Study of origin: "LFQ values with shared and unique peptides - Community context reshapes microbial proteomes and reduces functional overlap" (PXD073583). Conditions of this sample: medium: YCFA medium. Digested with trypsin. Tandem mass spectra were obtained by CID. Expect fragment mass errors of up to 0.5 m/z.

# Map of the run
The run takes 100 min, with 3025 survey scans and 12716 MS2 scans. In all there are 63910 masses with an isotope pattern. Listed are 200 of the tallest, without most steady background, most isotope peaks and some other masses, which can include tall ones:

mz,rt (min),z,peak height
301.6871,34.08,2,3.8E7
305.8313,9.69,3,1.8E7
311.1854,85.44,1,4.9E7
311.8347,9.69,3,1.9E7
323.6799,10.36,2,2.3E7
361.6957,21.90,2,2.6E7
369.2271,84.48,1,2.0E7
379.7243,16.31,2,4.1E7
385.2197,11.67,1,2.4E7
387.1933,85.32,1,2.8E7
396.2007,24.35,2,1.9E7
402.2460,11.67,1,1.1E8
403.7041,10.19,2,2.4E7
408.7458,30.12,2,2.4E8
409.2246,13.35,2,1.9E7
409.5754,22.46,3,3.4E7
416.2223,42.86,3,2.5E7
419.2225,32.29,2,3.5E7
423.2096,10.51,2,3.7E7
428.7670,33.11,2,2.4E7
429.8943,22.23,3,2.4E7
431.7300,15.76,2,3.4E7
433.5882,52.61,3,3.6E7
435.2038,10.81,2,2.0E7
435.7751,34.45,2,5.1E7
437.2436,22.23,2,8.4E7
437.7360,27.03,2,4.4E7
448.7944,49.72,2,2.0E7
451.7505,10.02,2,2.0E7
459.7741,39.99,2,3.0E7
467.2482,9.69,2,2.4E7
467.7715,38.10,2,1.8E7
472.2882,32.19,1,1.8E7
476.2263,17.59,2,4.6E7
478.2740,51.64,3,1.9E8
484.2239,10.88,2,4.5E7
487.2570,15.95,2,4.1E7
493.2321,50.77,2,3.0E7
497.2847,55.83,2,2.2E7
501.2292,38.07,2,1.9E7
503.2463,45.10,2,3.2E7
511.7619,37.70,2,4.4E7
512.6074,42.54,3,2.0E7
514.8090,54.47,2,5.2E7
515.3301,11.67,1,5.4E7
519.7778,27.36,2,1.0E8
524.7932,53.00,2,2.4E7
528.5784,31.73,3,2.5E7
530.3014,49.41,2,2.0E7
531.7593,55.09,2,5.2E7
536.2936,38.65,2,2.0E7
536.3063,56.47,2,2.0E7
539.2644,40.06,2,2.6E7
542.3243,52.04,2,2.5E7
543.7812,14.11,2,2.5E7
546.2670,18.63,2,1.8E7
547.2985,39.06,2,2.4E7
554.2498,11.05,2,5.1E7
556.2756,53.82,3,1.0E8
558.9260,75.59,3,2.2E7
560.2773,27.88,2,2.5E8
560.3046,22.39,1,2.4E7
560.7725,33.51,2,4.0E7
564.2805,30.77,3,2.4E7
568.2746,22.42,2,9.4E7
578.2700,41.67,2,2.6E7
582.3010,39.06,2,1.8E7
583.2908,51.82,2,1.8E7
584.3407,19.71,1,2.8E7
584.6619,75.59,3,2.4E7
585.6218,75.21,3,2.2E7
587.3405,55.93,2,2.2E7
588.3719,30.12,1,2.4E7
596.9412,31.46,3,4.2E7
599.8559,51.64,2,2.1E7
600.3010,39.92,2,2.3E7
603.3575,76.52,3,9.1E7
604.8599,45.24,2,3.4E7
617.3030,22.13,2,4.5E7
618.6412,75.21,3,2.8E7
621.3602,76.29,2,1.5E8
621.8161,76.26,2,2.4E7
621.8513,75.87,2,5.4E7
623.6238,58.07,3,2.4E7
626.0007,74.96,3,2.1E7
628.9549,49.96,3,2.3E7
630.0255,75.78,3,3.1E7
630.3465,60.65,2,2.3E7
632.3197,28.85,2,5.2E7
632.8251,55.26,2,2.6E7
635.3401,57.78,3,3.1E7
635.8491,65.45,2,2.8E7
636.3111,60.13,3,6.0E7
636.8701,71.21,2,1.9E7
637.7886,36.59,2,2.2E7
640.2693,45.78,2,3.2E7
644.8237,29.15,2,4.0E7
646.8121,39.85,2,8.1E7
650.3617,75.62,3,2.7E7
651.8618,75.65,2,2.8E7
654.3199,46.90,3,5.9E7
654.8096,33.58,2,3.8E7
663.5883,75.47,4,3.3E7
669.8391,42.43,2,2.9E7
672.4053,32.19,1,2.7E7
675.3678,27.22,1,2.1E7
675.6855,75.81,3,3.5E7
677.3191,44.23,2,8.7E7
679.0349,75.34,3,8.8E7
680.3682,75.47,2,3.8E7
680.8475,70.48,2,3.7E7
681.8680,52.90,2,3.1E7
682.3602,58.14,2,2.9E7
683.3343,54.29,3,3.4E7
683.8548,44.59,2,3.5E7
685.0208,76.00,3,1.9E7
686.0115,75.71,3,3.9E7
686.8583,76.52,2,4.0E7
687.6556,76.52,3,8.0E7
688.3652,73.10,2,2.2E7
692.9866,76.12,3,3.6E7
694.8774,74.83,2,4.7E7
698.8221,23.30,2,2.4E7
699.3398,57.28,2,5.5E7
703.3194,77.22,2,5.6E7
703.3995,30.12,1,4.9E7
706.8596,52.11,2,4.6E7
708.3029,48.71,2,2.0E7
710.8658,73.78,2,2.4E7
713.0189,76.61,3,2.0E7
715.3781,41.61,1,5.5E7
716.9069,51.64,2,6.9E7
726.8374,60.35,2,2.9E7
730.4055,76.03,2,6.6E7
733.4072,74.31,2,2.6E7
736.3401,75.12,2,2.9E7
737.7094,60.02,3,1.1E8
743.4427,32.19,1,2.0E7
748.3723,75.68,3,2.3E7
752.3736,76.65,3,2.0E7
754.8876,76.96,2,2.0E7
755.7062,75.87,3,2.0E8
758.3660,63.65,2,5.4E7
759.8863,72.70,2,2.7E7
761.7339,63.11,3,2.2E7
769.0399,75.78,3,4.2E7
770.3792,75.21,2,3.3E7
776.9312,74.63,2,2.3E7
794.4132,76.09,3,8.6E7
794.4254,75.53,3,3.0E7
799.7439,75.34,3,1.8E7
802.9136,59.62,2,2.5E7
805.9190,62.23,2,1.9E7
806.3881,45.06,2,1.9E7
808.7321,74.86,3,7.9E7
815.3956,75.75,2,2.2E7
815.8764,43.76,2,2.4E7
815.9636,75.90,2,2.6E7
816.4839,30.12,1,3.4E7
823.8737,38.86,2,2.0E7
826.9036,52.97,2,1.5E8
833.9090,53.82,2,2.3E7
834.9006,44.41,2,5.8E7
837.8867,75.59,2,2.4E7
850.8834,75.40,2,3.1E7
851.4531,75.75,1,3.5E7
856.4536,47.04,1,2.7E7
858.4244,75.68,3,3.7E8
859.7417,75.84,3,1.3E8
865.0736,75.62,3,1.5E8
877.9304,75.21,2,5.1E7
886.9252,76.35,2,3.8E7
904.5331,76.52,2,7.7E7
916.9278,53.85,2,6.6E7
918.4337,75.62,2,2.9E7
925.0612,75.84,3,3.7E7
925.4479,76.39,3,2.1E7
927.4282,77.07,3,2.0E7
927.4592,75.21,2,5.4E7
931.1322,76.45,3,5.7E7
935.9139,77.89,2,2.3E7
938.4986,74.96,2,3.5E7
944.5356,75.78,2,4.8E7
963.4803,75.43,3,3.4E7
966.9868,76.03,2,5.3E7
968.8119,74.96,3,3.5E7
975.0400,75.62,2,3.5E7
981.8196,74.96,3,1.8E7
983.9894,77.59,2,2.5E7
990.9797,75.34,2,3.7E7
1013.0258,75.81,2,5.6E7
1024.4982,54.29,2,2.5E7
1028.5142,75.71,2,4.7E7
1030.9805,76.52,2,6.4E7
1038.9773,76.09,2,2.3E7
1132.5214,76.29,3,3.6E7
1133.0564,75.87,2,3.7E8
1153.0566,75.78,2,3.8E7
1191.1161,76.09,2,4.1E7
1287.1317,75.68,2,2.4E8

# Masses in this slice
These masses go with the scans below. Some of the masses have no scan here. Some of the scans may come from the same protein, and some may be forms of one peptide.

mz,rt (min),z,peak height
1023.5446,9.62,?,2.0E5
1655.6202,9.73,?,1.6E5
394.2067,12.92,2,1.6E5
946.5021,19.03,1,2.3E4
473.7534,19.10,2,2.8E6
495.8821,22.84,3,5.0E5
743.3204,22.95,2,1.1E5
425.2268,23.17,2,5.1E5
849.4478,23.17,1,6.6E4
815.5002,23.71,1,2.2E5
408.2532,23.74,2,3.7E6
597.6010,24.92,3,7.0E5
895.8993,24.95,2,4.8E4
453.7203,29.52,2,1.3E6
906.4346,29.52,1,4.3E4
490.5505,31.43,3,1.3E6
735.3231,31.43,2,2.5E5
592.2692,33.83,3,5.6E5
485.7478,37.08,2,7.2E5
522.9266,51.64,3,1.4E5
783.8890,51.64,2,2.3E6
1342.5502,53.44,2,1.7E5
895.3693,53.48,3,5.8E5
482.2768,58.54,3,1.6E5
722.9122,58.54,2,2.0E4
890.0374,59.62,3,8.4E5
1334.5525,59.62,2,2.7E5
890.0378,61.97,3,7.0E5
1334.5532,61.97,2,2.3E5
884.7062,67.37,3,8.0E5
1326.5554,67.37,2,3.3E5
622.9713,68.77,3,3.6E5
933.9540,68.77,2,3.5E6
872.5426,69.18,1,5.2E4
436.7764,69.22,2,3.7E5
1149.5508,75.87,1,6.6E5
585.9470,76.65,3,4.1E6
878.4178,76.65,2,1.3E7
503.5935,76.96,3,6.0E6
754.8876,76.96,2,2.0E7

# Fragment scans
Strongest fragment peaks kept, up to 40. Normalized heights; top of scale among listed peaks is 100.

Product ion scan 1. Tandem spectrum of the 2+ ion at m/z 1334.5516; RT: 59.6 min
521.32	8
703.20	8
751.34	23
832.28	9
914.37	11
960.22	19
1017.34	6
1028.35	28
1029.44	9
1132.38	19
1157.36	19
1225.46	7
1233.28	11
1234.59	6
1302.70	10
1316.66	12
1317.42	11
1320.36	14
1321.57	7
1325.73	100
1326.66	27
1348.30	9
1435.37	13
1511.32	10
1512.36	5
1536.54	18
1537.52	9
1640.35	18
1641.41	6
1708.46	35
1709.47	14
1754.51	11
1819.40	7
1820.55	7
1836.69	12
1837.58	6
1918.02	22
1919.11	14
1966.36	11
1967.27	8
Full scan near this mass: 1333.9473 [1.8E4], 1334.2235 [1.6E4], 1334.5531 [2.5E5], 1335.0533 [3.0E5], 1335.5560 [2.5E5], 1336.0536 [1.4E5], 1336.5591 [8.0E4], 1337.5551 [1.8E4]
Candidates:
1. AM[+15.9949]ELLEEQGDTDYENYTENMEK	0.99
Assignments:
521.32	8	y4
703.20	8	b6
751.34	23	y6
832.28	9	b7
914.37	11	y7
960.22	19	b8
1017.34	6	b9
1028.35	28	y8
1029.44	9	y8+i
1132.38	19	b10
1157.36	19	y9
1225.46	7	y20^2
1233.28	11	b11
1234.59	6	unknown
1302.70	10	unknown
1316.66	12	unknown
1317.42	11	unknown
1320.36	14	y10
1321.57	7	unknown
1325.73	100	precursor-18^2
1326.66	27	unknown
1348.30	9	b12
1435.37	13	y11
1511.32	10	b13
1512.36	5	b13+i
1536.54	18	y12
1537.52	9	y12+i
1640.35	18	b14
1641.41	6	b14+i
1708.46	35	y14
1709.47	14	y14+i
1754.51	11	b15
1819.40	7	y15-17
1820.55	7	y15-17+i
1836.69	12	y15
1837.58	6	y15+i
1918.02	22	unknown
1919.11	14	unknown
1966.36	11	unknown
1967.27	8	unknown

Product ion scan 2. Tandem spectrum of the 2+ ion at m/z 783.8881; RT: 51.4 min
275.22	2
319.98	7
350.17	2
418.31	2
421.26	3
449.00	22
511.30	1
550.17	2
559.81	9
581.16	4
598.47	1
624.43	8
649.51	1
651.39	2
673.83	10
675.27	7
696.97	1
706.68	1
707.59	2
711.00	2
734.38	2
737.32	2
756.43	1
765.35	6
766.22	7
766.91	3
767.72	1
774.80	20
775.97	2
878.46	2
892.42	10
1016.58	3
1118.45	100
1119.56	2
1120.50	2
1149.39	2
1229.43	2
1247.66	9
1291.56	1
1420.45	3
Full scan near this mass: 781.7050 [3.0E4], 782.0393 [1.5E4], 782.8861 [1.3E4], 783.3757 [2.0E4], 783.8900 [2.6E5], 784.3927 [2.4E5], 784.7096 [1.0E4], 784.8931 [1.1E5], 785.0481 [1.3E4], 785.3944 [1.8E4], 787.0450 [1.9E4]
Candidates:
1. GYVEPEPDVYTGLK	0.99
Assignments:
275.22	2	unknown
319.98	7	b3
350.17	2	unknown
418.31	2	y4
421.26	3	a4
449.00	22	b4
511.30	1	unknown
550.17	2	unknown
559.81	9	y10^2
581.16	4	y5
598.47	1	unknown
624.43	8	y11^2
649.51	1	unknown
651.39	2	unknown
673.83	10	y12^2
675.27	7	b6
696.97	1	unknown
706.68	1	unknown
707.59	2	unknown
711.00	2	unknown
734.38	2	unknown
737.32	2	unknown
756.43	1	unknown
765.35	6	unknown
766.22	7	unknown
766.91	3	unknown
767.72	1	unknown
774.80	20	precursor-18^2
775.97	2	unknown
878.46	2	unknown
892.42	10	y8
1016.58	3	unknown
1118.45	100	y10
1119.56	2	y10+i
1120.50	2	unknown
1149.39	2	b10
1229.43	2	y11-18
1247.66	9	y11
1291.56	1	unknown
1420.45	3	b13

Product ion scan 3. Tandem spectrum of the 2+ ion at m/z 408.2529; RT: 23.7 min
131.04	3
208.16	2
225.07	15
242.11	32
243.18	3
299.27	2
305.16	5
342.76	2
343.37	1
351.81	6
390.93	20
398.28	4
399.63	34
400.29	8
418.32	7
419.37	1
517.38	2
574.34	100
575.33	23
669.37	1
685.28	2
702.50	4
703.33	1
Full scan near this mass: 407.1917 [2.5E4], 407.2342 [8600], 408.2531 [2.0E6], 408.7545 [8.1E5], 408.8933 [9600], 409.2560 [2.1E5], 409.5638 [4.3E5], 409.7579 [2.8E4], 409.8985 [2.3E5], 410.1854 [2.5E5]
Candidates:
1. LQGVISAK	0.99
Assignments:
131.04	3	unknown
208.16	2	unknown
225.07	15	b2-17
242.11	32	b2
243.18	3	unknown
299.27	2	b3
305.16	5	y3
342.76	2	unknown
343.37	1	unknown
351.81	6	y7^2
390.93	20	unknown
398.28	4	b4
399.63	34	precursor-18^2
400.29	8	y4-18
418.32	7	y4
419.37	1	y4+i
517.38	2	y5
574.34	100	y6
575.33	23	y6+i
669.37	1	b7
685.28	2	y7-17
702.50	4	y7
703.33	1	y7+i

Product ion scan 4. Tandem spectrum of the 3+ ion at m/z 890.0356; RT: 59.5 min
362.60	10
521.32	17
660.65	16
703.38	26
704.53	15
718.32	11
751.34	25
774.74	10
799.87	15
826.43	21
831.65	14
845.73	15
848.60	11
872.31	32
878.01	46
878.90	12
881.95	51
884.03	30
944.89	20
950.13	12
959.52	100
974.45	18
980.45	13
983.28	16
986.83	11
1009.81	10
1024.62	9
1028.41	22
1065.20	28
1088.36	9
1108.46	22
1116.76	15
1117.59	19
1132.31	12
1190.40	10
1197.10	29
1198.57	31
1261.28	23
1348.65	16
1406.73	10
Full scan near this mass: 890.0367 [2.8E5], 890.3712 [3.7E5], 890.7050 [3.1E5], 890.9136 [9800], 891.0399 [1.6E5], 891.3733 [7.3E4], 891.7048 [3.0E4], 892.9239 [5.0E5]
Same neutral mass as scan 1, in a different charge state and at about the same time. Shared peaks include scan 1's b6, b12, y4, y6 and y8.
Candidates:
1. AM[+15.9949]ELLEEQGDTDYENYTENMEK	0.90
Assignments:
362.60	10	unknown
521.32	17	y4
660.65	16	unknown
703.38	26	b6
704.53	15	b6+i
718.32	11	y11^2
751.34	25	y6
774.74	10	unknown
799.87	15	unknown
826.43	21	y13^2
831.65	14	unknown
845.73	15	unknown
848.60	11	unknown
872.31	32	unknown
878.01	46	b15^2
878.90	12	unknown
881.95	51	unknown
884.03	30	precursor-18^3
944.89	20	unknown
950.13	12	unknown
959.52	100	b16^2
974.45	18	y16-18^2
980.45	13	unknown
983.28	16	y16^2
986.83	11	unknown
1009.81	10	b17^2
1024.62	9	unknown
1028.41	22	y8
1065.20	28	unknown
1088.36	9	unknown
1108.46	22	unknown
1116.76	15	unknown
1117.59	19	unknown
1132.31	12	unknown
1190.40	10	unknown
1197.10	29	b20^2
1198.57	31	unknown
1261.28	23	unknown
1348.65	16	b12
1406.73	10	unknown

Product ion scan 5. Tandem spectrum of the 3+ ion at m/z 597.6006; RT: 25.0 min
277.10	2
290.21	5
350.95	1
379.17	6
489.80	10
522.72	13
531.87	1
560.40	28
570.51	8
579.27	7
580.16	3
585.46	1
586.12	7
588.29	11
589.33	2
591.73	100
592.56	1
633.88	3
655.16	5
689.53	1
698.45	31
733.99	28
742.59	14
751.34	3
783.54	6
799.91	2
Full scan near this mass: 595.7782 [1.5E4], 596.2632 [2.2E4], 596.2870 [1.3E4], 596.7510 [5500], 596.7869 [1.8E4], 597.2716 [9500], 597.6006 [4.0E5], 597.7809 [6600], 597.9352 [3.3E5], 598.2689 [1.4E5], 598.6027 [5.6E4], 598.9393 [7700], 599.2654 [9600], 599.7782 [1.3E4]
Candidates:
1. QPVAEM[+15.9949]GGDDIEKDDR	0.90
Assignments:
277.10	2	unknown
290.21	5	y2
350.95	1	unknown
379.17	6	b4-17
489.80	10	y13^3
522.72	13	y14^3 or y9-18^2
531.87	1	unknown
560.40	28	y10^2
570.51	8	unknown
579.27	7	unknown
580.16	3	unknown
585.46	1	unknown
586.12	7	unknown
588.29	11	unknown
589.33	2	unknown
591.73	100	precursor-18^3
592.56	1	unknown
633.88	3	y11^2
655.16	5	b6-17
689.53	1	unknown
698.45	31	y12^2
733.99	28	y13^2
742.59	14	b14-18^2
751.34	3	b14^2
783.54	6	y14^2
799.91	2	unknown

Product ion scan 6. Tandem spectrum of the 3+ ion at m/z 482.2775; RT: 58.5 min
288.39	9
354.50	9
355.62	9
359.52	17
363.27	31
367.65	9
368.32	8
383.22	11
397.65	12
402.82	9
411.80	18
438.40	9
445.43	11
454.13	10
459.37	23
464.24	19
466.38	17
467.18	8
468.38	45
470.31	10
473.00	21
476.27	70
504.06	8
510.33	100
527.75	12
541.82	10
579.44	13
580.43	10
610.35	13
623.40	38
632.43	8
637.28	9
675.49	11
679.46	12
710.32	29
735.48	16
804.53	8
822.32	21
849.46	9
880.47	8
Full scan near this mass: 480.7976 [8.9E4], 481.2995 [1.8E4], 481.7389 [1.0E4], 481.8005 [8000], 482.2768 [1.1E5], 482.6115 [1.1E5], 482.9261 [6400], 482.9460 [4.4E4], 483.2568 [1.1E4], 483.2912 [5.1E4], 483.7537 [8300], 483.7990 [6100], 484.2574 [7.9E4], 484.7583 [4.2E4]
Candidates:
1. PKPLEGLSIFTSR	0.99
Assignments:
288.39	9	unknown
354.50	9	unknown
355.62	9	unknown
359.52	17	unknown
363.27	31	y3
367.65	9	unknown
368.32	8	b7^2
383.22	11	unknown
397.65	12	unknown
402.82	9	b8-18^2
411.80	18	b8^2
438.40	9	unknown
445.43	11	unknown
454.13	10	unknown
459.37	23	b9-18^2
464.24	19	unknown
466.38	17	unknown
467.18	8	unknown
468.38	45	b9^2
470.31	10	unknown
473.00	21	unknown
476.27	70	precursor-18^3
504.06	8	unknown
510.33	100	y4
527.75	12	unknown
541.82	10	b10^2
579.44	13	unknown
580.43	10	unknown
610.35	13	y11^2
623.40	38	y5
632.43	8	unknown
637.28	9	unknown
675.49	11	unknown
679.46	12	unknown
710.32	29	unknown
735.48	16	b7
804.53	8	b8-18
822.32	21	unknown
849.46	9	unknown
880.47	8	y8

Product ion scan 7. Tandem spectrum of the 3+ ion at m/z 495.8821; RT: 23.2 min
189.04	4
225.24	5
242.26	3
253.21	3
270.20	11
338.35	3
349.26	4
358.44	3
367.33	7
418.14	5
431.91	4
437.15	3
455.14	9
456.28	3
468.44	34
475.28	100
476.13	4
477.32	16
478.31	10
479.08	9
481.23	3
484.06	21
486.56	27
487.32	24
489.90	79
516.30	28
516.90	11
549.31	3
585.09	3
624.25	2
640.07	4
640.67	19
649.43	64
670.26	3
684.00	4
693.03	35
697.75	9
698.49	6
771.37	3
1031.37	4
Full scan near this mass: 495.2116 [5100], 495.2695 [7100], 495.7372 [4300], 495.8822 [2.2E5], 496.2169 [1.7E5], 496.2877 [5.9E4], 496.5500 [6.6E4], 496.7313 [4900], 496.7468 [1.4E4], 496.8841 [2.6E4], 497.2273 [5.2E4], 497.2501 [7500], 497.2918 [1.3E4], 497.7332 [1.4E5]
Candidates:
1. TSEHPYFM[+15.9949]QSDK	0.99
Assignments:
189.04	4	b2
225.24	5	unknown
242.26	3	unknown
253.21	3	unknown
270.20	11	unknown
338.35	3	unknown
349.26	4	unknown
358.44	3	b6^2
367.33	7	unknown
418.14	5	unknown
431.91	4	b7^2
437.15	3	b4-18
455.14	9	b4
456.28	3	b4+i
468.44	34	unknown
475.28	100	unknown
476.13	4	unknown
477.32	16	y4
478.31	10	unknown
479.08	9	unknown
481.23	3	unknown
484.06	21	unknown
486.56	27	unknown
487.32	24	unknown
489.90	79	precursor-18^3
516.30	28	y8^2
516.90	11	unknown
549.31	3	unknown
585.09	3	y9^2
624.25	2	y5
640.07	4	unknown
640.67	19	y10-18^2 or y10-17^2
649.43	64	y10^2
670.26	3	b11^2
684.00	4	y11-18^2
693.03	35	y11^2
697.75	9	unknown
698.49	6	unknown
771.37	3	y6
1031.37	4	y8

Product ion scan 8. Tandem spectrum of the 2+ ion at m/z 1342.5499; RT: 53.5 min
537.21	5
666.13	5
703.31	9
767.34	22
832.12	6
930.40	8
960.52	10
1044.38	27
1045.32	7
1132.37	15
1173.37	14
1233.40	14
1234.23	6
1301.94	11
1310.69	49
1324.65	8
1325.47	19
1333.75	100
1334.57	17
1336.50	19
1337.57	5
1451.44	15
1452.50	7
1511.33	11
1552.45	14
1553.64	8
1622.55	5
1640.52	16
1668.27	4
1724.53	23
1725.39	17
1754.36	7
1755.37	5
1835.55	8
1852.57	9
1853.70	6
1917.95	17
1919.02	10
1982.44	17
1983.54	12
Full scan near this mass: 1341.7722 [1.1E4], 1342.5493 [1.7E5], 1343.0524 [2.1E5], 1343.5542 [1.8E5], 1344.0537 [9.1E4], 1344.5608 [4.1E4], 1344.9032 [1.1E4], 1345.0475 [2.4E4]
Relative to scan 1, the neutral mass is about 16.00 Da heavier. Recurring here: scan 1's b6, b7, b8, b10, b11, b13, b14 and b15. Moved by the same mass: scan 1's y4 to 537.21, y6 to 767.34, y7 to 930.40, y8 to 1044.38, y9 to 1173.37.
Candidates:
1. AM[+15.9949]ELLEEQGDTDYENYTENM[+15.9949]EK	0.99
Assignments:
537.21	5	y4
666.13	5	y5
703.31	9	b6
767.34	22	y6
832.12	6	b7
930.40	8	y7
960.52	10	b8
1044.38	27	y8
1045.32	7	y8+i
1132.37	15	b10
1173.37	14	y9
1233.40	14	b11
1234.23	6	b11+i
1301.94	11	unknown
1310.69	49	unknown
1324.65	8	unknown
1325.47	19	unknown
1333.75	100	precursor-18^2
1334.57	17	unknown
1336.50	19	y10
1337.57	5	y10+i
1451.44	15	y11
1452.50	7	y11+i
1511.33	11	b13
1552.45	14	y12
1553.64	8	y12+i
1622.55	5	b14-18
1640.52	16	b14
1668.27	4	unknown
1724.53	23	y14
1725.39	17	y14+i
1754.36	7	b15
1755.37	5	b15+i
1835.55	8	y15-17
1852.57	9	y15
1853.70	6	y15+i
1917.95	17	unknown
1919.02	10	unknown
1982.44	17	unknown
1983.54	12	unknown

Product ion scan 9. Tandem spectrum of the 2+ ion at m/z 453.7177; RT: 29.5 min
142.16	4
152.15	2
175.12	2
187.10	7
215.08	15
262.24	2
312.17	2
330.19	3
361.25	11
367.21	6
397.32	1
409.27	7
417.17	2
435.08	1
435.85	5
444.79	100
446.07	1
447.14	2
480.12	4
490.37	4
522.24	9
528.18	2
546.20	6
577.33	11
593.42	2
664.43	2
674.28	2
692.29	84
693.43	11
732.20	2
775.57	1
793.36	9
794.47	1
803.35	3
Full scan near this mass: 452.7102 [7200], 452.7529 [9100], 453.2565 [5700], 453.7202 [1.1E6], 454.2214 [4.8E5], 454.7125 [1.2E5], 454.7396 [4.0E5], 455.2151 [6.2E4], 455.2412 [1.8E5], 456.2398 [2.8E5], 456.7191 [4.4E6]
Candidates:
1. LTDSEWR	0.95
Assignments:
142.16	4	unknown
152.15	2	unknown
175.12	2	y1
187.10	7	a2
215.08	15	b2
262.24	2	unknown
312.17	2	b3-18
330.19	3	b3
361.25	11	y2
367.21	6	unknown
397.32	1	unknown
409.27	7	unknown
417.17	2	b4
435.08	1	unknown
435.85	5	unknown
444.79	100	precursor-18^2
446.07	1	unknown
447.14	2	unknown
480.12	4	unknown
490.37	4	y3
522.24	9	unknown
528.18	2	b5-18
546.20	6	b5
577.33	11	y4
593.42	2	unknown
664.43	2	unknown
674.28	2	y5-18
692.29	84	y5
693.43	11	y5+i
732.20	2	unknown
775.57	1	unknown
793.36	9	y6
794.47	1	y6+i
803.35	3	unknown

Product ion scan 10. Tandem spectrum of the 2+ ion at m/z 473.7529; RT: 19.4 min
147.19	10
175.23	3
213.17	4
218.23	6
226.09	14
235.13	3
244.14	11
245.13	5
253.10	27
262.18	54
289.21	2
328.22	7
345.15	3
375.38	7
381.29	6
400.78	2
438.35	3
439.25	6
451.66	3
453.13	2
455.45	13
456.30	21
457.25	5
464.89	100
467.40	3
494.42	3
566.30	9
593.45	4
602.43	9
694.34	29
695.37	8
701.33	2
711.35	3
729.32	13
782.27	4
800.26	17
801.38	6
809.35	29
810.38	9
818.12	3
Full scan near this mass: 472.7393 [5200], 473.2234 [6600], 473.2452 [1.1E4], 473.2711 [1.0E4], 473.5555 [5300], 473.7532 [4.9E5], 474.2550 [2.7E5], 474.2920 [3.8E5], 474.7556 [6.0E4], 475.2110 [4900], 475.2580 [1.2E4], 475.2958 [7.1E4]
Candidates:
1. HDTVLYAK	0.99
Assignments:
147.19	10	y1
175.23	3	unknown
213.17	4	unknown
218.23	6	y2
226.09	14	unknown
235.13	3	b2-18
244.14	11	unknown
245.13	5	unknown
253.10	27	b2
262.18	54	unknown
289.21	2	unknown
328.22	7	unknown
345.15	3	unknown
375.38	7	unknown
381.29	6	y3
400.78	2	unknown
438.35	3	unknown
439.25	6	unknown
451.66	3	unknown
453.13	2	b4
455.45	13	unknown
456.30	21	unknown
457.25	5	unknown
464.89	100	precursor-18^2
467.40	3	unknown
494.42	3	y4
566.30	9	b5
593.45	4	y5
602.43	9	unknown
694.34	29	y6
695.37	8	y6+i
701.33	2	a6
711.35	3	b6-18
729.32	13	b6
782.27	4	b7-18
800.26	17	b7
801.38	6	b7+i
809.35	29	y7
810.38	9	y7+i
818.12	3	unknown

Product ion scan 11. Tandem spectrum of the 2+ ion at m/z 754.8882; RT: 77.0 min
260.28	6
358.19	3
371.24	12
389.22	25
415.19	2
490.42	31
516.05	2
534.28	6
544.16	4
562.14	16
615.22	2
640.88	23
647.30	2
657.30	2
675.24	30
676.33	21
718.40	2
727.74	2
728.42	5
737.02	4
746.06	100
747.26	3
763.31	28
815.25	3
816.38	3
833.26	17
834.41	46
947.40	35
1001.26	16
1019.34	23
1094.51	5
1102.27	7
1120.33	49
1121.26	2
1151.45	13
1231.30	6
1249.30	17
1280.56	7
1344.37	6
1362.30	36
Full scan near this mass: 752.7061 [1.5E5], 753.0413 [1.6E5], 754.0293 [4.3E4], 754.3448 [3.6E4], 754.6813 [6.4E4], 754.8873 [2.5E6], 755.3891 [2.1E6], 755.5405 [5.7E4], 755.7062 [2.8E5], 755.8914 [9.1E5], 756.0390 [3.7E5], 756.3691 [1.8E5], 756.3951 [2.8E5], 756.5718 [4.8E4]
Candidates:
1. DIEGFLASWTELK	0.99
Assignments:
260.28	6	y2
358.19	3	b3
371.24	12	y3-18
389.22	25	y3
415.19	2	b4
490.42	31	y4
516.05	2	unknown
534.28	6	a5
544.16	4	b5-18
562.14	16	b5
615.22	2	unknown
640.88	23	y11^2
647.30	2	unknown
657.30	2	b6-18
675.24	30	b6
676.33	21	unknown
718.40	2	unknown
727.74	2	unknown
728.42	5	b7-18
737.02	4	unknown
746.06	100	precursor-18^2
747.26	3	unknown
763.31	28	y6
815.25	3	b8-18
816.38	3	unknown
833.26	17	b8
834.41	46	y7
947.40	35	y8
1001.26	16	b9-18
1019.34	23	b9
1094.51	5	y9
1102.27	7	b10-18
1120.33	49	b10
1121.26	2	b10+i
1151.45	13	y10
1231.30	6	b11-18
1249.30	17	b11
1280.56	7	y11
1344.37	6	b12-18
1362.30	36	b12

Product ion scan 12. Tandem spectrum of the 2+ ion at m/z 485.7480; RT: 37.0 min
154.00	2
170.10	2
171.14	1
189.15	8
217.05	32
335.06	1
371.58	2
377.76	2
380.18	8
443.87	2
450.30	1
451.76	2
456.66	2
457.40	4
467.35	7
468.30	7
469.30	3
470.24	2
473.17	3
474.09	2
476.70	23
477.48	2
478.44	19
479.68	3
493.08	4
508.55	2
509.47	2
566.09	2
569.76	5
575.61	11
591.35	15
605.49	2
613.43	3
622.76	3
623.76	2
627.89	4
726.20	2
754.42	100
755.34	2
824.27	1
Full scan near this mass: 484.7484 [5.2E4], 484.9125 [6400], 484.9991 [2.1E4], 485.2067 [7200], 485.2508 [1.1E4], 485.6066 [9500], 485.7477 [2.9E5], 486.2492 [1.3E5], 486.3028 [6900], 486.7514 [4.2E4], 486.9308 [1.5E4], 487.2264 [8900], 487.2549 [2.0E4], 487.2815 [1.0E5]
Candidates:
1. SEYLPAYK	0.70
Assignments:
154.00	2	unknown
170.10	2	unknown
171.14	1	unknown
189.15	8	a2
217.05	32	b2
335.06	1	unknown
371.58	2	unknown
377.76	2	unknown
380.18	8	b3
443.87	2	unknown
450.30	1	unknown
451.76	2	unknown
456.66	2	unknown
457.40	4	unknown
467.35	7	unknown
468.30	7	unknown
469.30	3	unknown
470.24	2	unknown
473.17	3	unknown
474.09	2	unknown
476.70	23	precursor-18^2
477.48	2	unknown
478.44	19	y4
479.68	3	unknown
493.08	4	b4
508.55	2	unknown
509.47	2	unknown
566.09	2	unknown
569.76	5	unknown
575.61	11	unknown
591.35	15	y5
605.49	2	unknown
613.43	3	unknown
622.76	3	unknown
623.76	2	unknown
627.89	4	unknown
726.20	2	unknown
754.42	100	y6
755.34	2	y6+i
824.27	1	unknown

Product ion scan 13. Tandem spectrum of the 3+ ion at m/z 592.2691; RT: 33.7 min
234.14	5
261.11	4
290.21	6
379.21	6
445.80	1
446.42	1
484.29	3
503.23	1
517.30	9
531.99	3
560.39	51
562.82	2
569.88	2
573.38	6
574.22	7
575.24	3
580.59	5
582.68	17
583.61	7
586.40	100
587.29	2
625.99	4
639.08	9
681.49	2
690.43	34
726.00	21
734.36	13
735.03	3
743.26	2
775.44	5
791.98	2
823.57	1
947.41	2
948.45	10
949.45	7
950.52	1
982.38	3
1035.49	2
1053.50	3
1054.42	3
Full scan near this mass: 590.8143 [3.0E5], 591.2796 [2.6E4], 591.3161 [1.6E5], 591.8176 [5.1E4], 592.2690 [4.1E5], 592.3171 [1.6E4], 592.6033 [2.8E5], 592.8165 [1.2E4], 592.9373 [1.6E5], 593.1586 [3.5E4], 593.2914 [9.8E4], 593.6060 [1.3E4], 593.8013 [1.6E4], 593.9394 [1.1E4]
Relative to scan 5, the neutral mass is about 15.99 Da lighter. Shared peaks include scan 5's y2 and y10^2. Shifted by that mass, divided by the ion's charge: that scan's y11^2 to 625.99, y12^2 to 690.43, y13^2 to 726.00, y13^3 to 484.29.
Candidates:
1. QPVAEMGGDDIEKDDR	0.99
Assignments:
234.14	5	unknown
261.11	4	unknown
290.21	6	y2
379.21	6	b4-17
445.80	1	unknown
446.42	1	unknown
484.29	3	y13^3
503.23	1	unknown
517.30	9	y14^3
531.99	3	y9^2
560.39	51	y10^2
562.82	2	unknown
569.88	2	unknown
573.38	6	unknown
574.22	7	unknown
575.24	3	unknown
580.59	5	unknown
582.68	17	unknown
583.61	7	unknown
586.40	100	precursor-18^3
587.29	2	unknown
625.99	4	y11^2
639.08	9	unknown
681.49	2	y12-18^2
690.43	34	y12^2
726.00	21	y13^2
734.36	13	b14-18^2
735.03	3	unknown
743.26	2	unknown
775.44	5	unknown
791.98	2	unknown
823.57	1	unknown
947.41	2	unknown
948.45	10	unknown
949.45	7	unknown
950.52	1	unknown
982.38	3	b10-18
1035.49	2	unknown
1053.50	3	unknown
1054.42	3	unknown

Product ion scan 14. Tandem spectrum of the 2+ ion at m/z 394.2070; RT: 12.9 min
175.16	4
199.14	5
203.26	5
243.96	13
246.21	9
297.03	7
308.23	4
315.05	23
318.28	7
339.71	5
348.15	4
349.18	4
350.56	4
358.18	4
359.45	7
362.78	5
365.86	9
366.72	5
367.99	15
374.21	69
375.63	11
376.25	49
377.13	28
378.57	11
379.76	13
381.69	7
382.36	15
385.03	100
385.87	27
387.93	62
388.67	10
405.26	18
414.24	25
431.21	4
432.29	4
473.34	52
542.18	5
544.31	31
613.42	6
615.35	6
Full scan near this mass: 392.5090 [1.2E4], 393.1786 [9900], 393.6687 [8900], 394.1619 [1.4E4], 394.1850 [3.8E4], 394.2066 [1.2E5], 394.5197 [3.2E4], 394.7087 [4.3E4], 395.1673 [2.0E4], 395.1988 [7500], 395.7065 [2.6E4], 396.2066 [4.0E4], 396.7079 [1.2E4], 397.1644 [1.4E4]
Candidates:
1. N[+0.9840]GAAVQAR	0.95
Assignments:
175.16	4	y1
199.14	5	unknown
203.26	5	unknown
243.96	13	b3
246.21	9	y2
297.03	7	unknown
308.23	4	y6^2
315.05	23	b4
318.28	7	unknown
339.71	5	unknown
348.15	4	unknown
349.18	4	unknown
350.56	4	unknown
358.18	4	unknown
359.45	7	unknown
362.78	5	unknown
365.86	9	unknown
366.72	5	unknown
367.99	15	unknown
374.21	69	y3
375.63	11	unknown
376.25	49	unknown
377.13	28	unknown
378.57	11	unknown
379.76	13	unknown
381.69	7	unknown
382.36	15	unknown
385.03	100	precursor-18^2
385.87	27	unknown
387.93	62	unknown
388.67	10	unknown
405.26	18	unknown
414.24	25	b5
431.21	4	unknown
432.29	4	unknown
473.34	52	y4
542.18	5	b6
544.31	31	y5
613.42	6	b7
615.35	6	y6

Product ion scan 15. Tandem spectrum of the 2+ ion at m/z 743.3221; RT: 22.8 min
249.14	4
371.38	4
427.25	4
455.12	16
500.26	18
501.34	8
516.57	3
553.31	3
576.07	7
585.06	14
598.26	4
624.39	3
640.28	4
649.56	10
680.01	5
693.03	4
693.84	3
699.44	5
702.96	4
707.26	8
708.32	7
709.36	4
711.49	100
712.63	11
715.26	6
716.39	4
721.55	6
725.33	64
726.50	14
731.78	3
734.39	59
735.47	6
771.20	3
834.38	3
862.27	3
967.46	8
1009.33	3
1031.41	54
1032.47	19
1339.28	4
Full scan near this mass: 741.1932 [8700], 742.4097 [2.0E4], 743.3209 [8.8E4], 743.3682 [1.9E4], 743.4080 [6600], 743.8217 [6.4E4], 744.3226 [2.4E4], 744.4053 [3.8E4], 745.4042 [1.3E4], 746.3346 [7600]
The same neutral mass as scan 7, in a different charge state and at about the same time. Shared peaks include scan 7's b4, y5, y6, y8, y9^2, y10^2 and y11^2.
Candidates:
1. TSEHPYFM[+15.9949]QSDK	0.99
Assignments:
249.14	4	unknown
371.38	4	unknown
427.25	4	a4
455.12	16	b4
500.26	18	unknown
501.34	8	unknown
516.57	3	unknown
553.31	3	unknown
576.07	7	unknown
585.06	14	y9^2
598.26	4	unknown
624.39	3	y5
640.28	4	unknown
649.56	10	y10^2
680.01	5	unknown
693.03	4	y11^2
693.84	3	unknown
699.44	5	unknown
702.96	4	unknown
707.26	8	unknown
708.32	7	unknown
709.36	4	unknown
711.49	100	unknown
712.63	11	unknown
715.26	6	b6
716.39	4	unknown
721.55	6	unknown
725.33	64	unknown
726.50	14	unknown
731.78	3	unknown
734.39	59	precursor-18^2
735.47	6	unknown
771.20	3	y6
834.38	3	a7
862.27	3	b7
967.46	8	unknown
1009.33	3	b8
1031.41	54	y8
1032.47	19	y8+i
1339.28	4	unknown

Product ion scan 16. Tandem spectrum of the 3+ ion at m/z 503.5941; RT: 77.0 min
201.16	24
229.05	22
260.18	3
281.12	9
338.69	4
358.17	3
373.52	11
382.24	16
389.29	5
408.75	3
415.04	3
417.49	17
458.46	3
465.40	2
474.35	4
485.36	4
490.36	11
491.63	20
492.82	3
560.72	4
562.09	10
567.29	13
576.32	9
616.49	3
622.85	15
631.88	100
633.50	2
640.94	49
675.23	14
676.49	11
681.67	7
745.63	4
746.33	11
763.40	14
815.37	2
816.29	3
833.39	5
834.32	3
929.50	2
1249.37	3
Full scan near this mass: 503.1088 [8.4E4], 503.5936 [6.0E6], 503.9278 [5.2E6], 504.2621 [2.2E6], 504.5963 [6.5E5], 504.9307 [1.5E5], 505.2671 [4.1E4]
Same neutral mass as scan 11, in a different charge state and at about the same time. Shared peaks include scan 11's b6, b8, b11, y2, y3, y4, y6 and y11^2.
Candidates:
1. DIEGFLASWTELK	0.99
Assignments:
201.16	24	a2
229.05	22	b2
260.18	3	y2
281.12	9	unknown
338.69	4	unknown
358.17	3	b3
373.52	11	b7^2 or y6-18^2
382.24	16	y6^2
389.29	5	y3
408.75	3	unknown
415.04	3	b4
417.49	17	b8^2 or y7^2
458.46	3	unknown
465.40	2	y8-18^2
474.35	4	y8^2
485.36	4	unknown
490.36	11	y4
491.63	20	unknown
492.82	3	unknown
560.72	4	b10^2
562.09	10	b5
567.29	13	y10-18^2
576.32	9	y10^2
616.49	3	b11-18^2
622.85	15	unknown
631.88	100	y11-18^2
633.50	2	unknown
640.94	49	y11^2
675.23	14	b6
676.49	11	y5
681.67	7	b12^2
745.63	4	unknown
746.33	11	b7
763.40	14	y6
815.37	2	b8-18
816.29	3	unknown
833.39	5	b8
834.32	3	unknown
929.50	2	y8-18
1249.37	3	b11

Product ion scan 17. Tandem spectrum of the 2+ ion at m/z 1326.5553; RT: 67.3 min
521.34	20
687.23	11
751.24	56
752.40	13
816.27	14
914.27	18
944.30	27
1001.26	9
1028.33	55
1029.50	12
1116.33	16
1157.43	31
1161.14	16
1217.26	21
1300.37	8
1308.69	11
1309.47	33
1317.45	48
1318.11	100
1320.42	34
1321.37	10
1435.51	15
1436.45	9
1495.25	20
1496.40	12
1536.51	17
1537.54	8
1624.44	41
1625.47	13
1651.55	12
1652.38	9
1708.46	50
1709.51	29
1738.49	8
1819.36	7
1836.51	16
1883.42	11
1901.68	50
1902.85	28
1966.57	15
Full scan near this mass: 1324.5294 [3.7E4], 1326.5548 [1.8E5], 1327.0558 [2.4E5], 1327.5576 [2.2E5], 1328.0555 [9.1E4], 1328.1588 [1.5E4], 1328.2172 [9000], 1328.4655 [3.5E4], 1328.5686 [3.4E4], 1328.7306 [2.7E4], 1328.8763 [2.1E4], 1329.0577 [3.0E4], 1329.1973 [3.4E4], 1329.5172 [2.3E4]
Relative to scan 4, this peptide measures about 15.99 Da lighter. Recurring here: that scan's y6 and y8. Moved by the same mass: scan 4's b6 to 687.23.
Candidates:
1. AMELLEEQGDTDYENYTENMEK	0.99
Assignments:
521.34	20	unknown
687.23	11	b6
751.24	56	y6
752.40	13	y6+i
816.27	14	b7
914.27	18	y7
944.30	27	b8
1001.26	9	b9
1028.33	55	y8
1029.50	12	y8+i
1116.33	16	b10
1157.43	31	y9
1161.14	16	y19^2
1217.26	21	unknown
1300.37	8	unknown
1308.69	11	unknown
1309.47	33	unknown
1317.45	48	precursor-18^2
1318.11	100	unknown
1320.42	34	y10
1321.37	10	y10+i
1435.51	15	y11
1436.45	9	y11+i
1495.25	20	unknown
1496.40	12	unknown
1536.51	17	y12
1537.54	8	y12+i
1624.44	41	b14
1625.47	13	b14+i
1651.55	12	y13
1652.38	9	y13+i
1708.46	50	y14
1709.51	29	y14+i
1738.49	8	b15
1819.36	7	unknown
1836.51	16	y15
1883.42	11	unknown
1901.68	50	b16
1902.85	28	b16+i
1966.57	15	unknown

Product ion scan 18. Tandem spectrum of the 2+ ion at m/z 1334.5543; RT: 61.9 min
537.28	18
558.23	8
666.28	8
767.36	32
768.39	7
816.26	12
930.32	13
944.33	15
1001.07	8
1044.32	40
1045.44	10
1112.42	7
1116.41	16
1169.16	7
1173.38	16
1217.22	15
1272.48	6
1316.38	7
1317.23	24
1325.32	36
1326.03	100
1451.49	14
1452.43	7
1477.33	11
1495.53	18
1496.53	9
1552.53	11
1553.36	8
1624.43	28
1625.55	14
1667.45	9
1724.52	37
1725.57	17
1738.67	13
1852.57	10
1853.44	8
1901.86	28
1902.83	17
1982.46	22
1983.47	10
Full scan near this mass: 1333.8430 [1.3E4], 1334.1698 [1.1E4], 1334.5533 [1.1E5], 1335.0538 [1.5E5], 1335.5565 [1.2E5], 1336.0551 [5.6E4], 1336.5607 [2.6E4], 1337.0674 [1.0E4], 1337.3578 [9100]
Relative to scan 8, this peptide measures about 15.99 Da lighter. The peaks in common include scan 8's y6, y7, y8, y9, y11, y12, y14 and y15. Moved by the same mass: scan 8's b7 to 816.26, b8 to 944.33, b10 to 1116.41, b13 to 1495.53, b15 to 1738.67.
Candidates:
1. AMELLEEQGDTDYENYTENM[+15.9949]EK	0.99
Assignments:
537.28	18	y4
558.23	8	b5
666.28	8	y5
767.36	32	y6
768.39	7	y6+i
816.26	12	b7
930.32	13	y7
944.33	15	b8
1001.07	8	unknown
1044.32	40	y8
1045.44	10	y8+i
1112.42	7	y18^2
1116.41	16	b10
1169.16	7	y19^2
1173.38	16	y9
1217.22	15	unknown
1272.48	6	unknown
1316.38	7	unknown
1317.23	24	unknown
1325.32	36	precursor-18^2
1326.03	100	unknown
1451.49	14	y11
1452.43	7	y11+i
1477.33	11	unknown
1495.53	18	b13
1496.53	9	b13+i
1552.53	11	y12
1553.36	8	y12+i
1624.43	28	unknown
1625.55	14	unknown
1667.45	9	y13
1724.52	37	y14
1725.57	17	y14+i
1738.67	13	b15
1852.57	10	y15
1853.44	8	y15+i
1901.86	28	b16
1902.83	17	b16+i
1982.46	22	unknown
1983.47	10	unknown

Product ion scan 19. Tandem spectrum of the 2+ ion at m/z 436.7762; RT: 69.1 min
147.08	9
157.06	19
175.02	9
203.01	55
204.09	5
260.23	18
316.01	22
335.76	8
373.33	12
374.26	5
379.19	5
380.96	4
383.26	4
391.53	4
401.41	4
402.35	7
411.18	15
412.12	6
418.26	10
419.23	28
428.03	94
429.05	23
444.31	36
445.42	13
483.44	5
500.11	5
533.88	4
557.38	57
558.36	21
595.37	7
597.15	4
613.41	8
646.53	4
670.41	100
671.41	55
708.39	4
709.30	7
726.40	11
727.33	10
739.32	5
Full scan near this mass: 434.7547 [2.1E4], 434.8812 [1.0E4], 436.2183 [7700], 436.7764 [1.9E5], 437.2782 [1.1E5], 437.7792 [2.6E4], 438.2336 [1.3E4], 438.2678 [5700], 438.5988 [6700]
Candidates:
1. SDLLALLK	0.99
Assignments:
147.08	9	y1
157.06	19	unknown
175.02	9	a2
203.01	55	b2
204.09	5	unknown
260.23	18	y2
316.01	22	b3
335.76	8	y6^2
373.33	12	y3
374.26	5	unknown
379.19	5	unknown
380.96	4	unknown
383.26	4	unknown
391.53	4	unknown
401.41	4	unknown
402.35	7	unknown
411.18	15	b4-18
412.12	6	unknown
418.26	10	unknown
419.23	28	unknown
428.03	94	precursor-18^2
429.05	23	unknown
444.31	36	y4
445.42	13	y4+i
483.44	5	unknown
500.11	5	b5
533.88	4	unknown
557.38	57	y5
558.36	21	y5+i
595.37	7	b6-18
597.15	4	unknown
613.41	8	b6
646.53	4	unknown
670.41	100	y6
671.41	55	y6+i
708.39	4	b7-18
709.30	7	unknown
726.40	11	b7
727.33	10	unknown
739.32	5	unknown

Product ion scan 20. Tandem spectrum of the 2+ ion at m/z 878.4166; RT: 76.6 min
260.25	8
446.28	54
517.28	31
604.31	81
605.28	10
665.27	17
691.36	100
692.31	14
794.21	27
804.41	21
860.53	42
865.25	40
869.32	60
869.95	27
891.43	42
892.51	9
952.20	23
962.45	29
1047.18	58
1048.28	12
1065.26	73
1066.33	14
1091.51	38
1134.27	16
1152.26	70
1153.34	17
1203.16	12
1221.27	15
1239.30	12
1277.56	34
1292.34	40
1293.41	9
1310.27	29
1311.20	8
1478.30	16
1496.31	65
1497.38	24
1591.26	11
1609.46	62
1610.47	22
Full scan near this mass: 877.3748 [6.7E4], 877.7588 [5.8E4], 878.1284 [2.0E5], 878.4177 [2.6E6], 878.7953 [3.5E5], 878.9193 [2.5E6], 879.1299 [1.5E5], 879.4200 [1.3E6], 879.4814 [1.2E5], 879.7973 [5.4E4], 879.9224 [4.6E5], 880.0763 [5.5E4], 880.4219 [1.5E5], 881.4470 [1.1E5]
Candidates:
1. DDTFWEASLSSAWLK	0.99
Assignments:
260.25	8	y2
446.28	54	y3 or y8^2
517.28	31	y4
604.31	81	y5
605.28	10	y5+i
665.27	17	b5
691.36	100	y6
692.31	14	y6+i
794.21	27	b6
804.41	21	y7
860.53	42	unknown
865.25	40	b7
869.32	60	precursor-18^2
869.95	27	unknown
891.43	42	y8
892.51	9	y8+i
952.20	23	b8
962.45	29	y9
1047.18	58	unknown
1048.28	12	unknown
1065.26	73	b9
1066.33	14	b9+i
1091.51	38	y10
1134.27	16	b10-18
1152.26	70	b10
1153.34	17	b10+i
1203.16	12	unknown
1221.27	15	unknown
1239.30	12	b11
1277.56	34	y11
1292.34	40	unknown
1293.41	9	unknown
1310.27	29	unknown
1311.20	8	unknown
1478.30	16	unknown
1496.31	65	unknown
1497.38	24	unknown
1591.26	11	unknown
1609.46	62	unknown
1610.47	22	unknown

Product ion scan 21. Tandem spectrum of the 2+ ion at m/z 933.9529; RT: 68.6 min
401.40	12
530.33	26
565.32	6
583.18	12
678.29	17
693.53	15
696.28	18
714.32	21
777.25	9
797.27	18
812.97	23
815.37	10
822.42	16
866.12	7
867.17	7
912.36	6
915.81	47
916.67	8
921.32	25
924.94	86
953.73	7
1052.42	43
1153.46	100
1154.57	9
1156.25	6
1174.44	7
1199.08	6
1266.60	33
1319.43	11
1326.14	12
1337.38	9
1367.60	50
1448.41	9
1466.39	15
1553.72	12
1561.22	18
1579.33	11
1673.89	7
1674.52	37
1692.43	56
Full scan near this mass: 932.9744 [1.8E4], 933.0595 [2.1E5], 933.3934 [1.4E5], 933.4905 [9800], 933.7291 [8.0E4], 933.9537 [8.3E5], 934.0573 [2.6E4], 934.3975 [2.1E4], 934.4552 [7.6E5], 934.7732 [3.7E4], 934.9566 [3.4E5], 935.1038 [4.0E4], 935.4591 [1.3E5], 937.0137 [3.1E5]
Candidates:
1. ELAGETLTDDEYELIR	0.99
Assignments:
401.40	12	y3
530.33	26	y4
565.32	6	unknown
583.18	12	b6-18
678.29	17	unknown
693.53	15	y5
696.28	18	b7-18
714.32	21	b7
777.25	9	y13^2
797.27	18	b8-18
812.97	23	y14^2
815.37	10	b8
822.42	16	y6
866.12	7	unknown
867.17	7	unknown
912.36	6	b9-18
915.81	47	unknown
916.67	8	unknown
921.32	25	unknown
924.94	86	precursor-18^2
953.73	7	unknown
1052.42	43	y8
1153.46	100	y9
1154.57	9	y9+i
1156.25	6	unknown
1174.44	7	b11
1199.08	6	unknown
1266.60	33	y10
1319.43	11	b12-18
1326.14	12	unknown
1337.38	9	unknown
1367.60	50	y11
1448.41	9	unknown
1466.39	15	unknown
1553.72	12	y13
1561.22	18	unknown
1579.33	11	unknown
1673.89	7	unknown
1674.52	37	unknown
1692.43	56	unknown

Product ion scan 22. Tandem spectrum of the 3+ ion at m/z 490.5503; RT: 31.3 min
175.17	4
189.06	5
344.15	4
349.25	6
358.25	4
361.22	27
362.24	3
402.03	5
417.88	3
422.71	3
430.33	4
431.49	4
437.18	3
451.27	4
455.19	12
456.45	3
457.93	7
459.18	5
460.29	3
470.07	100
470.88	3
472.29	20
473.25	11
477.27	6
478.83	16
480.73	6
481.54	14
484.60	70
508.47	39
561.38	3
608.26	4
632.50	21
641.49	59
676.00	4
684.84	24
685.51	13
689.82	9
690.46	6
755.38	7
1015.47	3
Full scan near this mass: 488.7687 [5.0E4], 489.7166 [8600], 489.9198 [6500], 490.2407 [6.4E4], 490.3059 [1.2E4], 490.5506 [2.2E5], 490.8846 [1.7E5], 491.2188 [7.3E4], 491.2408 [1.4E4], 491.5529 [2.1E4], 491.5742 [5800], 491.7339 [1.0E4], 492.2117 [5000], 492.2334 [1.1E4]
Compared with scan 7, this peptide measures about 16.00 Da lighter. Shared peaks include scan 7's b2, b4, b6^2 and y4. Moved by the same mass, divided by the ion's charge: that scan's y5 to 608.26, y6 to 755.38, y8 to 1015.47, y8^2 to 508.47, y10^2 to 641.49.
Candidates:
1. TSEHPYFMQSDK	0.99
Assignments:
175.17	4	y3^2
189.06	5	b2
344.15	4	unknown
349.25	6	unknown
358.25	4	b6^2
361.22	27	unknown
362.24	3	unknown
402.03	5	unknown
417.88	3	unknown
422.71	3	b7-18^2
430.33	4	unknown
431.49	4	unknown
437.18	3	b4-18
451.27	4	unknown
455.19	12	b4
456.45	3	unknown
457.93	7	unknown
459.18	5	unknown
460.29	3	unknown
470.07	100	unknown
470.88	3	unknown
472.29	20	unknown
473.25	11	unknown
477.27	6	y4
478.83	16	unknown
480.73	6	unknown
481.54	14	unknown
484.60	70	precursor-18^3
508.47	39	y8^2
561.38	3	b9^2
608.26	4	y5
632.50	21	y10-18^2
641.49	59	y10^2
676.00	4	y11-18^2
684.84	24	y11^2
685.51	13	unknown
689.82	9	unknown
690.46	6	unknown
755.38	7	y6
1015.47	3	y8

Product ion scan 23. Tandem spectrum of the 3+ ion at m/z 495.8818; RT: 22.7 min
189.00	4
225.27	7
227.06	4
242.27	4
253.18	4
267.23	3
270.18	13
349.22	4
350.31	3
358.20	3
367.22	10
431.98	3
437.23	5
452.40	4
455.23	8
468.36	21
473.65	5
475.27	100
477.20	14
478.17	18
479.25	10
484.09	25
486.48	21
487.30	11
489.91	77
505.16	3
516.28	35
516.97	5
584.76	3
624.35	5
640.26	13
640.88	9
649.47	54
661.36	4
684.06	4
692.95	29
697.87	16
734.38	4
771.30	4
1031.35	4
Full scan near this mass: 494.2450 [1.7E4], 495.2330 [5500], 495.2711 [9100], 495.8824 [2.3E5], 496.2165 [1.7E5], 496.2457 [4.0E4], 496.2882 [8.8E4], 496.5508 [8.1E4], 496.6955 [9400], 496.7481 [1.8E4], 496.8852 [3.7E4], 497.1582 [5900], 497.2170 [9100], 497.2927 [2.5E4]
Same precursor as scan 7. The peaks in common include that scan's y4, y5, y6, y8, y8^2, y9^2, y10^2 and y11^2.
Candidates:
1. TSEHPYFM[+15.9949]QSDK	0.99
Assignments:
189.00	4	b2
225.27	7	unknown
227.06	4	unknown
242.27	4	unknown
253.18	4	unknown
267.23	3	unknown
270.18	13	unknown
349.22	4	y3
350.31	3	unknown
358.20	3	b6^2
367.22	10	unknown
431.98	3	b7^2
437.23	5	b4-18
452.40	4	unknown
455.23	8	b4
468.36	21	unknown
473.65	5	unknown
475.27	100	unknown
477.20	14	y4
478.17	18	unknown
479.25	10	unknown
484.09	25	unknown
486.48	21	unknown
487.30	11	unknown
489.91	77	precursor-18^3
505.16	3	b8^2
516.28	35	y8^2
516.97	5	unknown
584.76	3	y9^2
624.35	5	y5
640.26	13	y10-18^2
640.88	9	unknown
649.47	54	y10^2
661.36	4	b11-18^2
684.06	4	unknown
692.95	29	y11^2
697.87	16	unknown
734.38	4	unknown
771.30	4	y6
1031.35	4	y8

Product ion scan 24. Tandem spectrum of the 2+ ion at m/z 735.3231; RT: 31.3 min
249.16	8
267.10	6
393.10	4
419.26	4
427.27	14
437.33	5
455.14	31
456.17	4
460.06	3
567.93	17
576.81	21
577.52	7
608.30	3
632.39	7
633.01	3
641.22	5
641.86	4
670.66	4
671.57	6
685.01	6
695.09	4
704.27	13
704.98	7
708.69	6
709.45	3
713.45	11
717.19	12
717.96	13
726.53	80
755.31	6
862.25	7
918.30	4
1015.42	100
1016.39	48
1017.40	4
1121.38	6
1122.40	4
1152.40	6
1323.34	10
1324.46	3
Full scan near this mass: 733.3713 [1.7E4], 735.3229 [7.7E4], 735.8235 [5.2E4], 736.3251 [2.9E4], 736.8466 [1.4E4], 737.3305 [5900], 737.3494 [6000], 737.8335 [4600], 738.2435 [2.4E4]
Same neutral mass as scan 22, in a different charge state and at about the same time. Recurring here: scan 22's b4, y5, y6, y8 and y10^2.
Candidates:
1. TSEHPYFMQSDK	0.99
Assignments:
249.16	8	unknown
267.10	6	unknown
393.10	4	unknown
419.26	4	unknown
427.27	14	unknown
437.33	5	unknown
455.14	31	b4
456.17	4	b4+i
460.06	3	unknown
567.93	17	y9-18^2
576.81	21	y9^2
577.52	7	unknown
608.30	3	y5
632.39	7	unknown
633.01	3	unknown
641.22	5	y10^2
641.86	4	unknown
670.66	4	unknown
671.57	6	unknown
685.01	6	unknown
695.09	4	unknown
704.27	13	unknown
704.98	7	unknown
708.69	6	unknown
709.45	3	unknown
713.45	11	unknown
717.19	12	unknown
717.96	13	unknown
726.53	80	precursor-18^2
755.31	6	y6
862.25	7	b7
918.30	4	y7
1015.42	100	y8
1016.39	48	y8+i
1017.40	4	unknown
1121.38	6	b9
1122.40	4	b9+i
1152.40	6	y9
1323.34	10	b11
1324.46	3	b11+i

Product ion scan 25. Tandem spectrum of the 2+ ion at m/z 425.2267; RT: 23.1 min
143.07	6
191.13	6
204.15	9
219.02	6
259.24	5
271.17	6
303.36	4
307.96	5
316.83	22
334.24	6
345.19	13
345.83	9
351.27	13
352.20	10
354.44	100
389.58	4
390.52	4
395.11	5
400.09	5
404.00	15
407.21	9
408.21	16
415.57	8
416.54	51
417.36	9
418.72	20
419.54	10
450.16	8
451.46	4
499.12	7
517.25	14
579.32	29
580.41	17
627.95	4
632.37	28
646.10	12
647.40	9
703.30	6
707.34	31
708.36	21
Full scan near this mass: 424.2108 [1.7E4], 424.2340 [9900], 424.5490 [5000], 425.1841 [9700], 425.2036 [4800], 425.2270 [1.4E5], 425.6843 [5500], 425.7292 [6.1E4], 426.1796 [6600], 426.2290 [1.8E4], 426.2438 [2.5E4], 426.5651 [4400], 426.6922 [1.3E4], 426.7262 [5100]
Candidates:
1. AAQEVFGK	0.99
Assignments:
143.07	6	b2
191.13	6	unknown
204.15	9	y2
219.02	6	unknown
259.24	5	unknown
271.17	6	b3
303.36	4	unknown
307.96	5	unknown
316.83	22	unknown
334.24	6	y3-17
345.19	13	unknown
345.83	9	unknown
351.27	13	y3
352.20	10	unknown
354.44	100	y6^2
389.58	4	y7^2
390.52	4	unknown
395.11	5	unknown
400.09	5	b4
404.00	15	unknown
407.21	9	unknown
408.21	16	unknown
415.57	8	unknown
416.54	51	precursor-18^2
417.36	9	unknown
418.72	20	unknown
419.54	10	unknown
450.16	8	y4
451.46	4	unknown
499.12	7	b5
517.25	14	unknown
579.32	29	y5
580.41	17	unknown
627.95	4	unknown
632.37	28	unknown
646.10	12	b6
647.40	9	unknown
703.30	6	b7
707.34	31	y6
708.36	21	unknown

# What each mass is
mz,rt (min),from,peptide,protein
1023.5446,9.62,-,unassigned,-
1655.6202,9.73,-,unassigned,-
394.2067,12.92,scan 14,N[+0.9840]GAAVQAR,beta-glucosidase (A0A1M5UXD4)
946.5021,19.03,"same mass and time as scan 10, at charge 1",HDTVLYAK,DUF3160 domain-containing protein (A0A1M6BJ46)
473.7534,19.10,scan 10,HDTVLYAK,DUF3160 domain-containing protein (A0A1M6BJ46)
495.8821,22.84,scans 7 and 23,TSEHPYFM[+15.9949]QSDK,DUF3160 domain-containing protein (A0A1M6BJ46)
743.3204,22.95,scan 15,TSEHPYFM[+15.9949]QSDK,DUF3160 domain-containing protein (A0A1M6BJ46)
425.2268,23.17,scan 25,AAQEVFGK,beta-glucosidase (A0A1M5UXD4)
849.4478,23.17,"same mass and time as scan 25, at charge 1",AAQEVFGK,beta-glucosidase (A0A1M5UXD4)
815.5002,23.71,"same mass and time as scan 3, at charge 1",LQGVISAK,DUF3160 domain-containing protein (A0A1M6BJ46)
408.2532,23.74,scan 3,LQGVISAK,DUF3160 domain-containing protein (A0A1M6BJ46)
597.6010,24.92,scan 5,QPVAEM[+15.9949]GGDDIEKDDR,DUF3160 domain-containing protein (A0A1M6BJ46)
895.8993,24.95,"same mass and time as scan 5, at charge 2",QPVAEM[+15.9949]GGDDIEKDDR,DUF3160 domain-containing protein (A0A1M6BJ46)
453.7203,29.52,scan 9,LTDSEWR,DUF3160 domain-containing protein (A0A1M6BJ46)
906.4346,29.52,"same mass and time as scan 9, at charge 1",LTDSEWR,DUF3160 domain-containing protein (A0A1M6BJ46)
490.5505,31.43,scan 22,TSEHPYFMQSDK,DUF3160 domain-containing protein (A0A1M6BJ46)
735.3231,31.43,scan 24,TSEHPYFMQSDK,DUF3160 domain-containing protein (A0A1M6BJ46)
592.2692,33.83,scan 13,QPVAEMGGDDIEKDDR,DUF3160 domain-containing protein (A0A1M6BJ46)
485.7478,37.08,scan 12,SEYLPAYK (uncertain),"beta-glucosidase (A0A1M5UXD4), if the peptide is right"
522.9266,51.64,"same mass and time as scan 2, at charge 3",GYVEPEPDVYTGLK,DUF3160 domain-containing protein (A0A1M6BJ46)
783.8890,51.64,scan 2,GYVEPEPDVYTGLK,DUF3160 domain-containing protein (A0A1M6BJ46)
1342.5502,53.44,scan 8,AM[+15.9949]ELLEEQGDTDYENYTENM[+15.9949]EK,DUF3160 domain-containing protein (A0A1M6BJ46)
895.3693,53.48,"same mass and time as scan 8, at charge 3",AM[+15.9949]ELLEEQGDTDYENYTENM[+15.9949]EK,DUF3160 domain-containing protein (A0A1M6BJ46)
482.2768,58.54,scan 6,PKPLEGLSIFTSR,beta-glucosidase (A0A1M5UXD4)
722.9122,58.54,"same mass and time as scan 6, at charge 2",PKPLEGLSIFTSR,beta-glucosidase (A0A1M5UXD4)
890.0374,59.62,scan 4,AM[+15.9949]ELLEEQGDTDYENYTENMEK,DUF3160 domain-containing protein (A0A1M6BJ46)
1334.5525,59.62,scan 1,AM[+15.9949]ELLEEQGDTDYENYTENMEK,DUF3160 domain-containing protein (A0A1M6BJ46)
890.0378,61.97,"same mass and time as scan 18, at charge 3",AMELLEEQGDTDYENYTENM[+15.9949]EK,DUF3160 domain-containing protein (A0A1M6BJ46)
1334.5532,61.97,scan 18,AMELLEEQGDTDYENYTENM[+15.9949]EK,DUF3160 domain-containing protein (A0A1M6BJ46)
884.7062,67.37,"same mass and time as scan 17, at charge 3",AMELLEEQGDTDYENYTENMEK,DUF3160 domain-containing protein (A0A1M6BJ46)
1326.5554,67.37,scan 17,AMELLEEQGDTDYENYTENMEK,DUF3160 domain-containing protein (A0A1M6BJ46)
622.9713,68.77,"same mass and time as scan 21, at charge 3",ELAGETLTDDEYELIR,DUF3160 domain-containing protein (A0A1M6BJ46)
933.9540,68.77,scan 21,ELAGETLTDDEYELIR,DUF3160 domain-containing protein (A0A1M6BJ46)
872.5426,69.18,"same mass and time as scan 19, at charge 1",SDLLALLK,beta-glucosidase (A0A1M5UXD4)
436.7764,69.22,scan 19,SDLLALLK,beta-glucosidase (A0A1M5UXD4)
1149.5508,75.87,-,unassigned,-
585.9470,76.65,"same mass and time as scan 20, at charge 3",DDTFWEASLSSAWLK,DUF3160 domain-containing protein (A0A1M6BJ46)
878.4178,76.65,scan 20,DDTFWEASLSSAWLK,DUF3160 domain-containing protein (A0A1M6BJ46)
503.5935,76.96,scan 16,DIEGFLASWTELK,DUF3160 domain-containing protein (A0A1M6BJ46)
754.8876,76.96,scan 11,DIEGFLASWTELK,DUF3160 domain-containing protein (A0A1M6BJ46)

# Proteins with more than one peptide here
- Scans 1, 2, 3, 4, 5, 7, 8, 9, 10, 11, 13, 15, 16, 17, 18, 20, 21, 22, 23 and 24: 10 peptides of DUF3160 domain-containing protein (SAMN02745229_03167, A0A1M6BJ46, Butyrivibrio fibrisolvens). These scans cover residues 453-497, 507-518, 523-573, 614-629 and 713-719 of its 757 residues.
- Scans 6, 14, 19 and 25: 4 peptides of beta-glucosidase (SAMN02745229_00781, A0A1M5UXD4, Butyrivibrio fibrisolvens). These scans cover residues 4-11, 112-119, 416-423 and 586-598 of its 738 residues. Scan 12 may belong here too.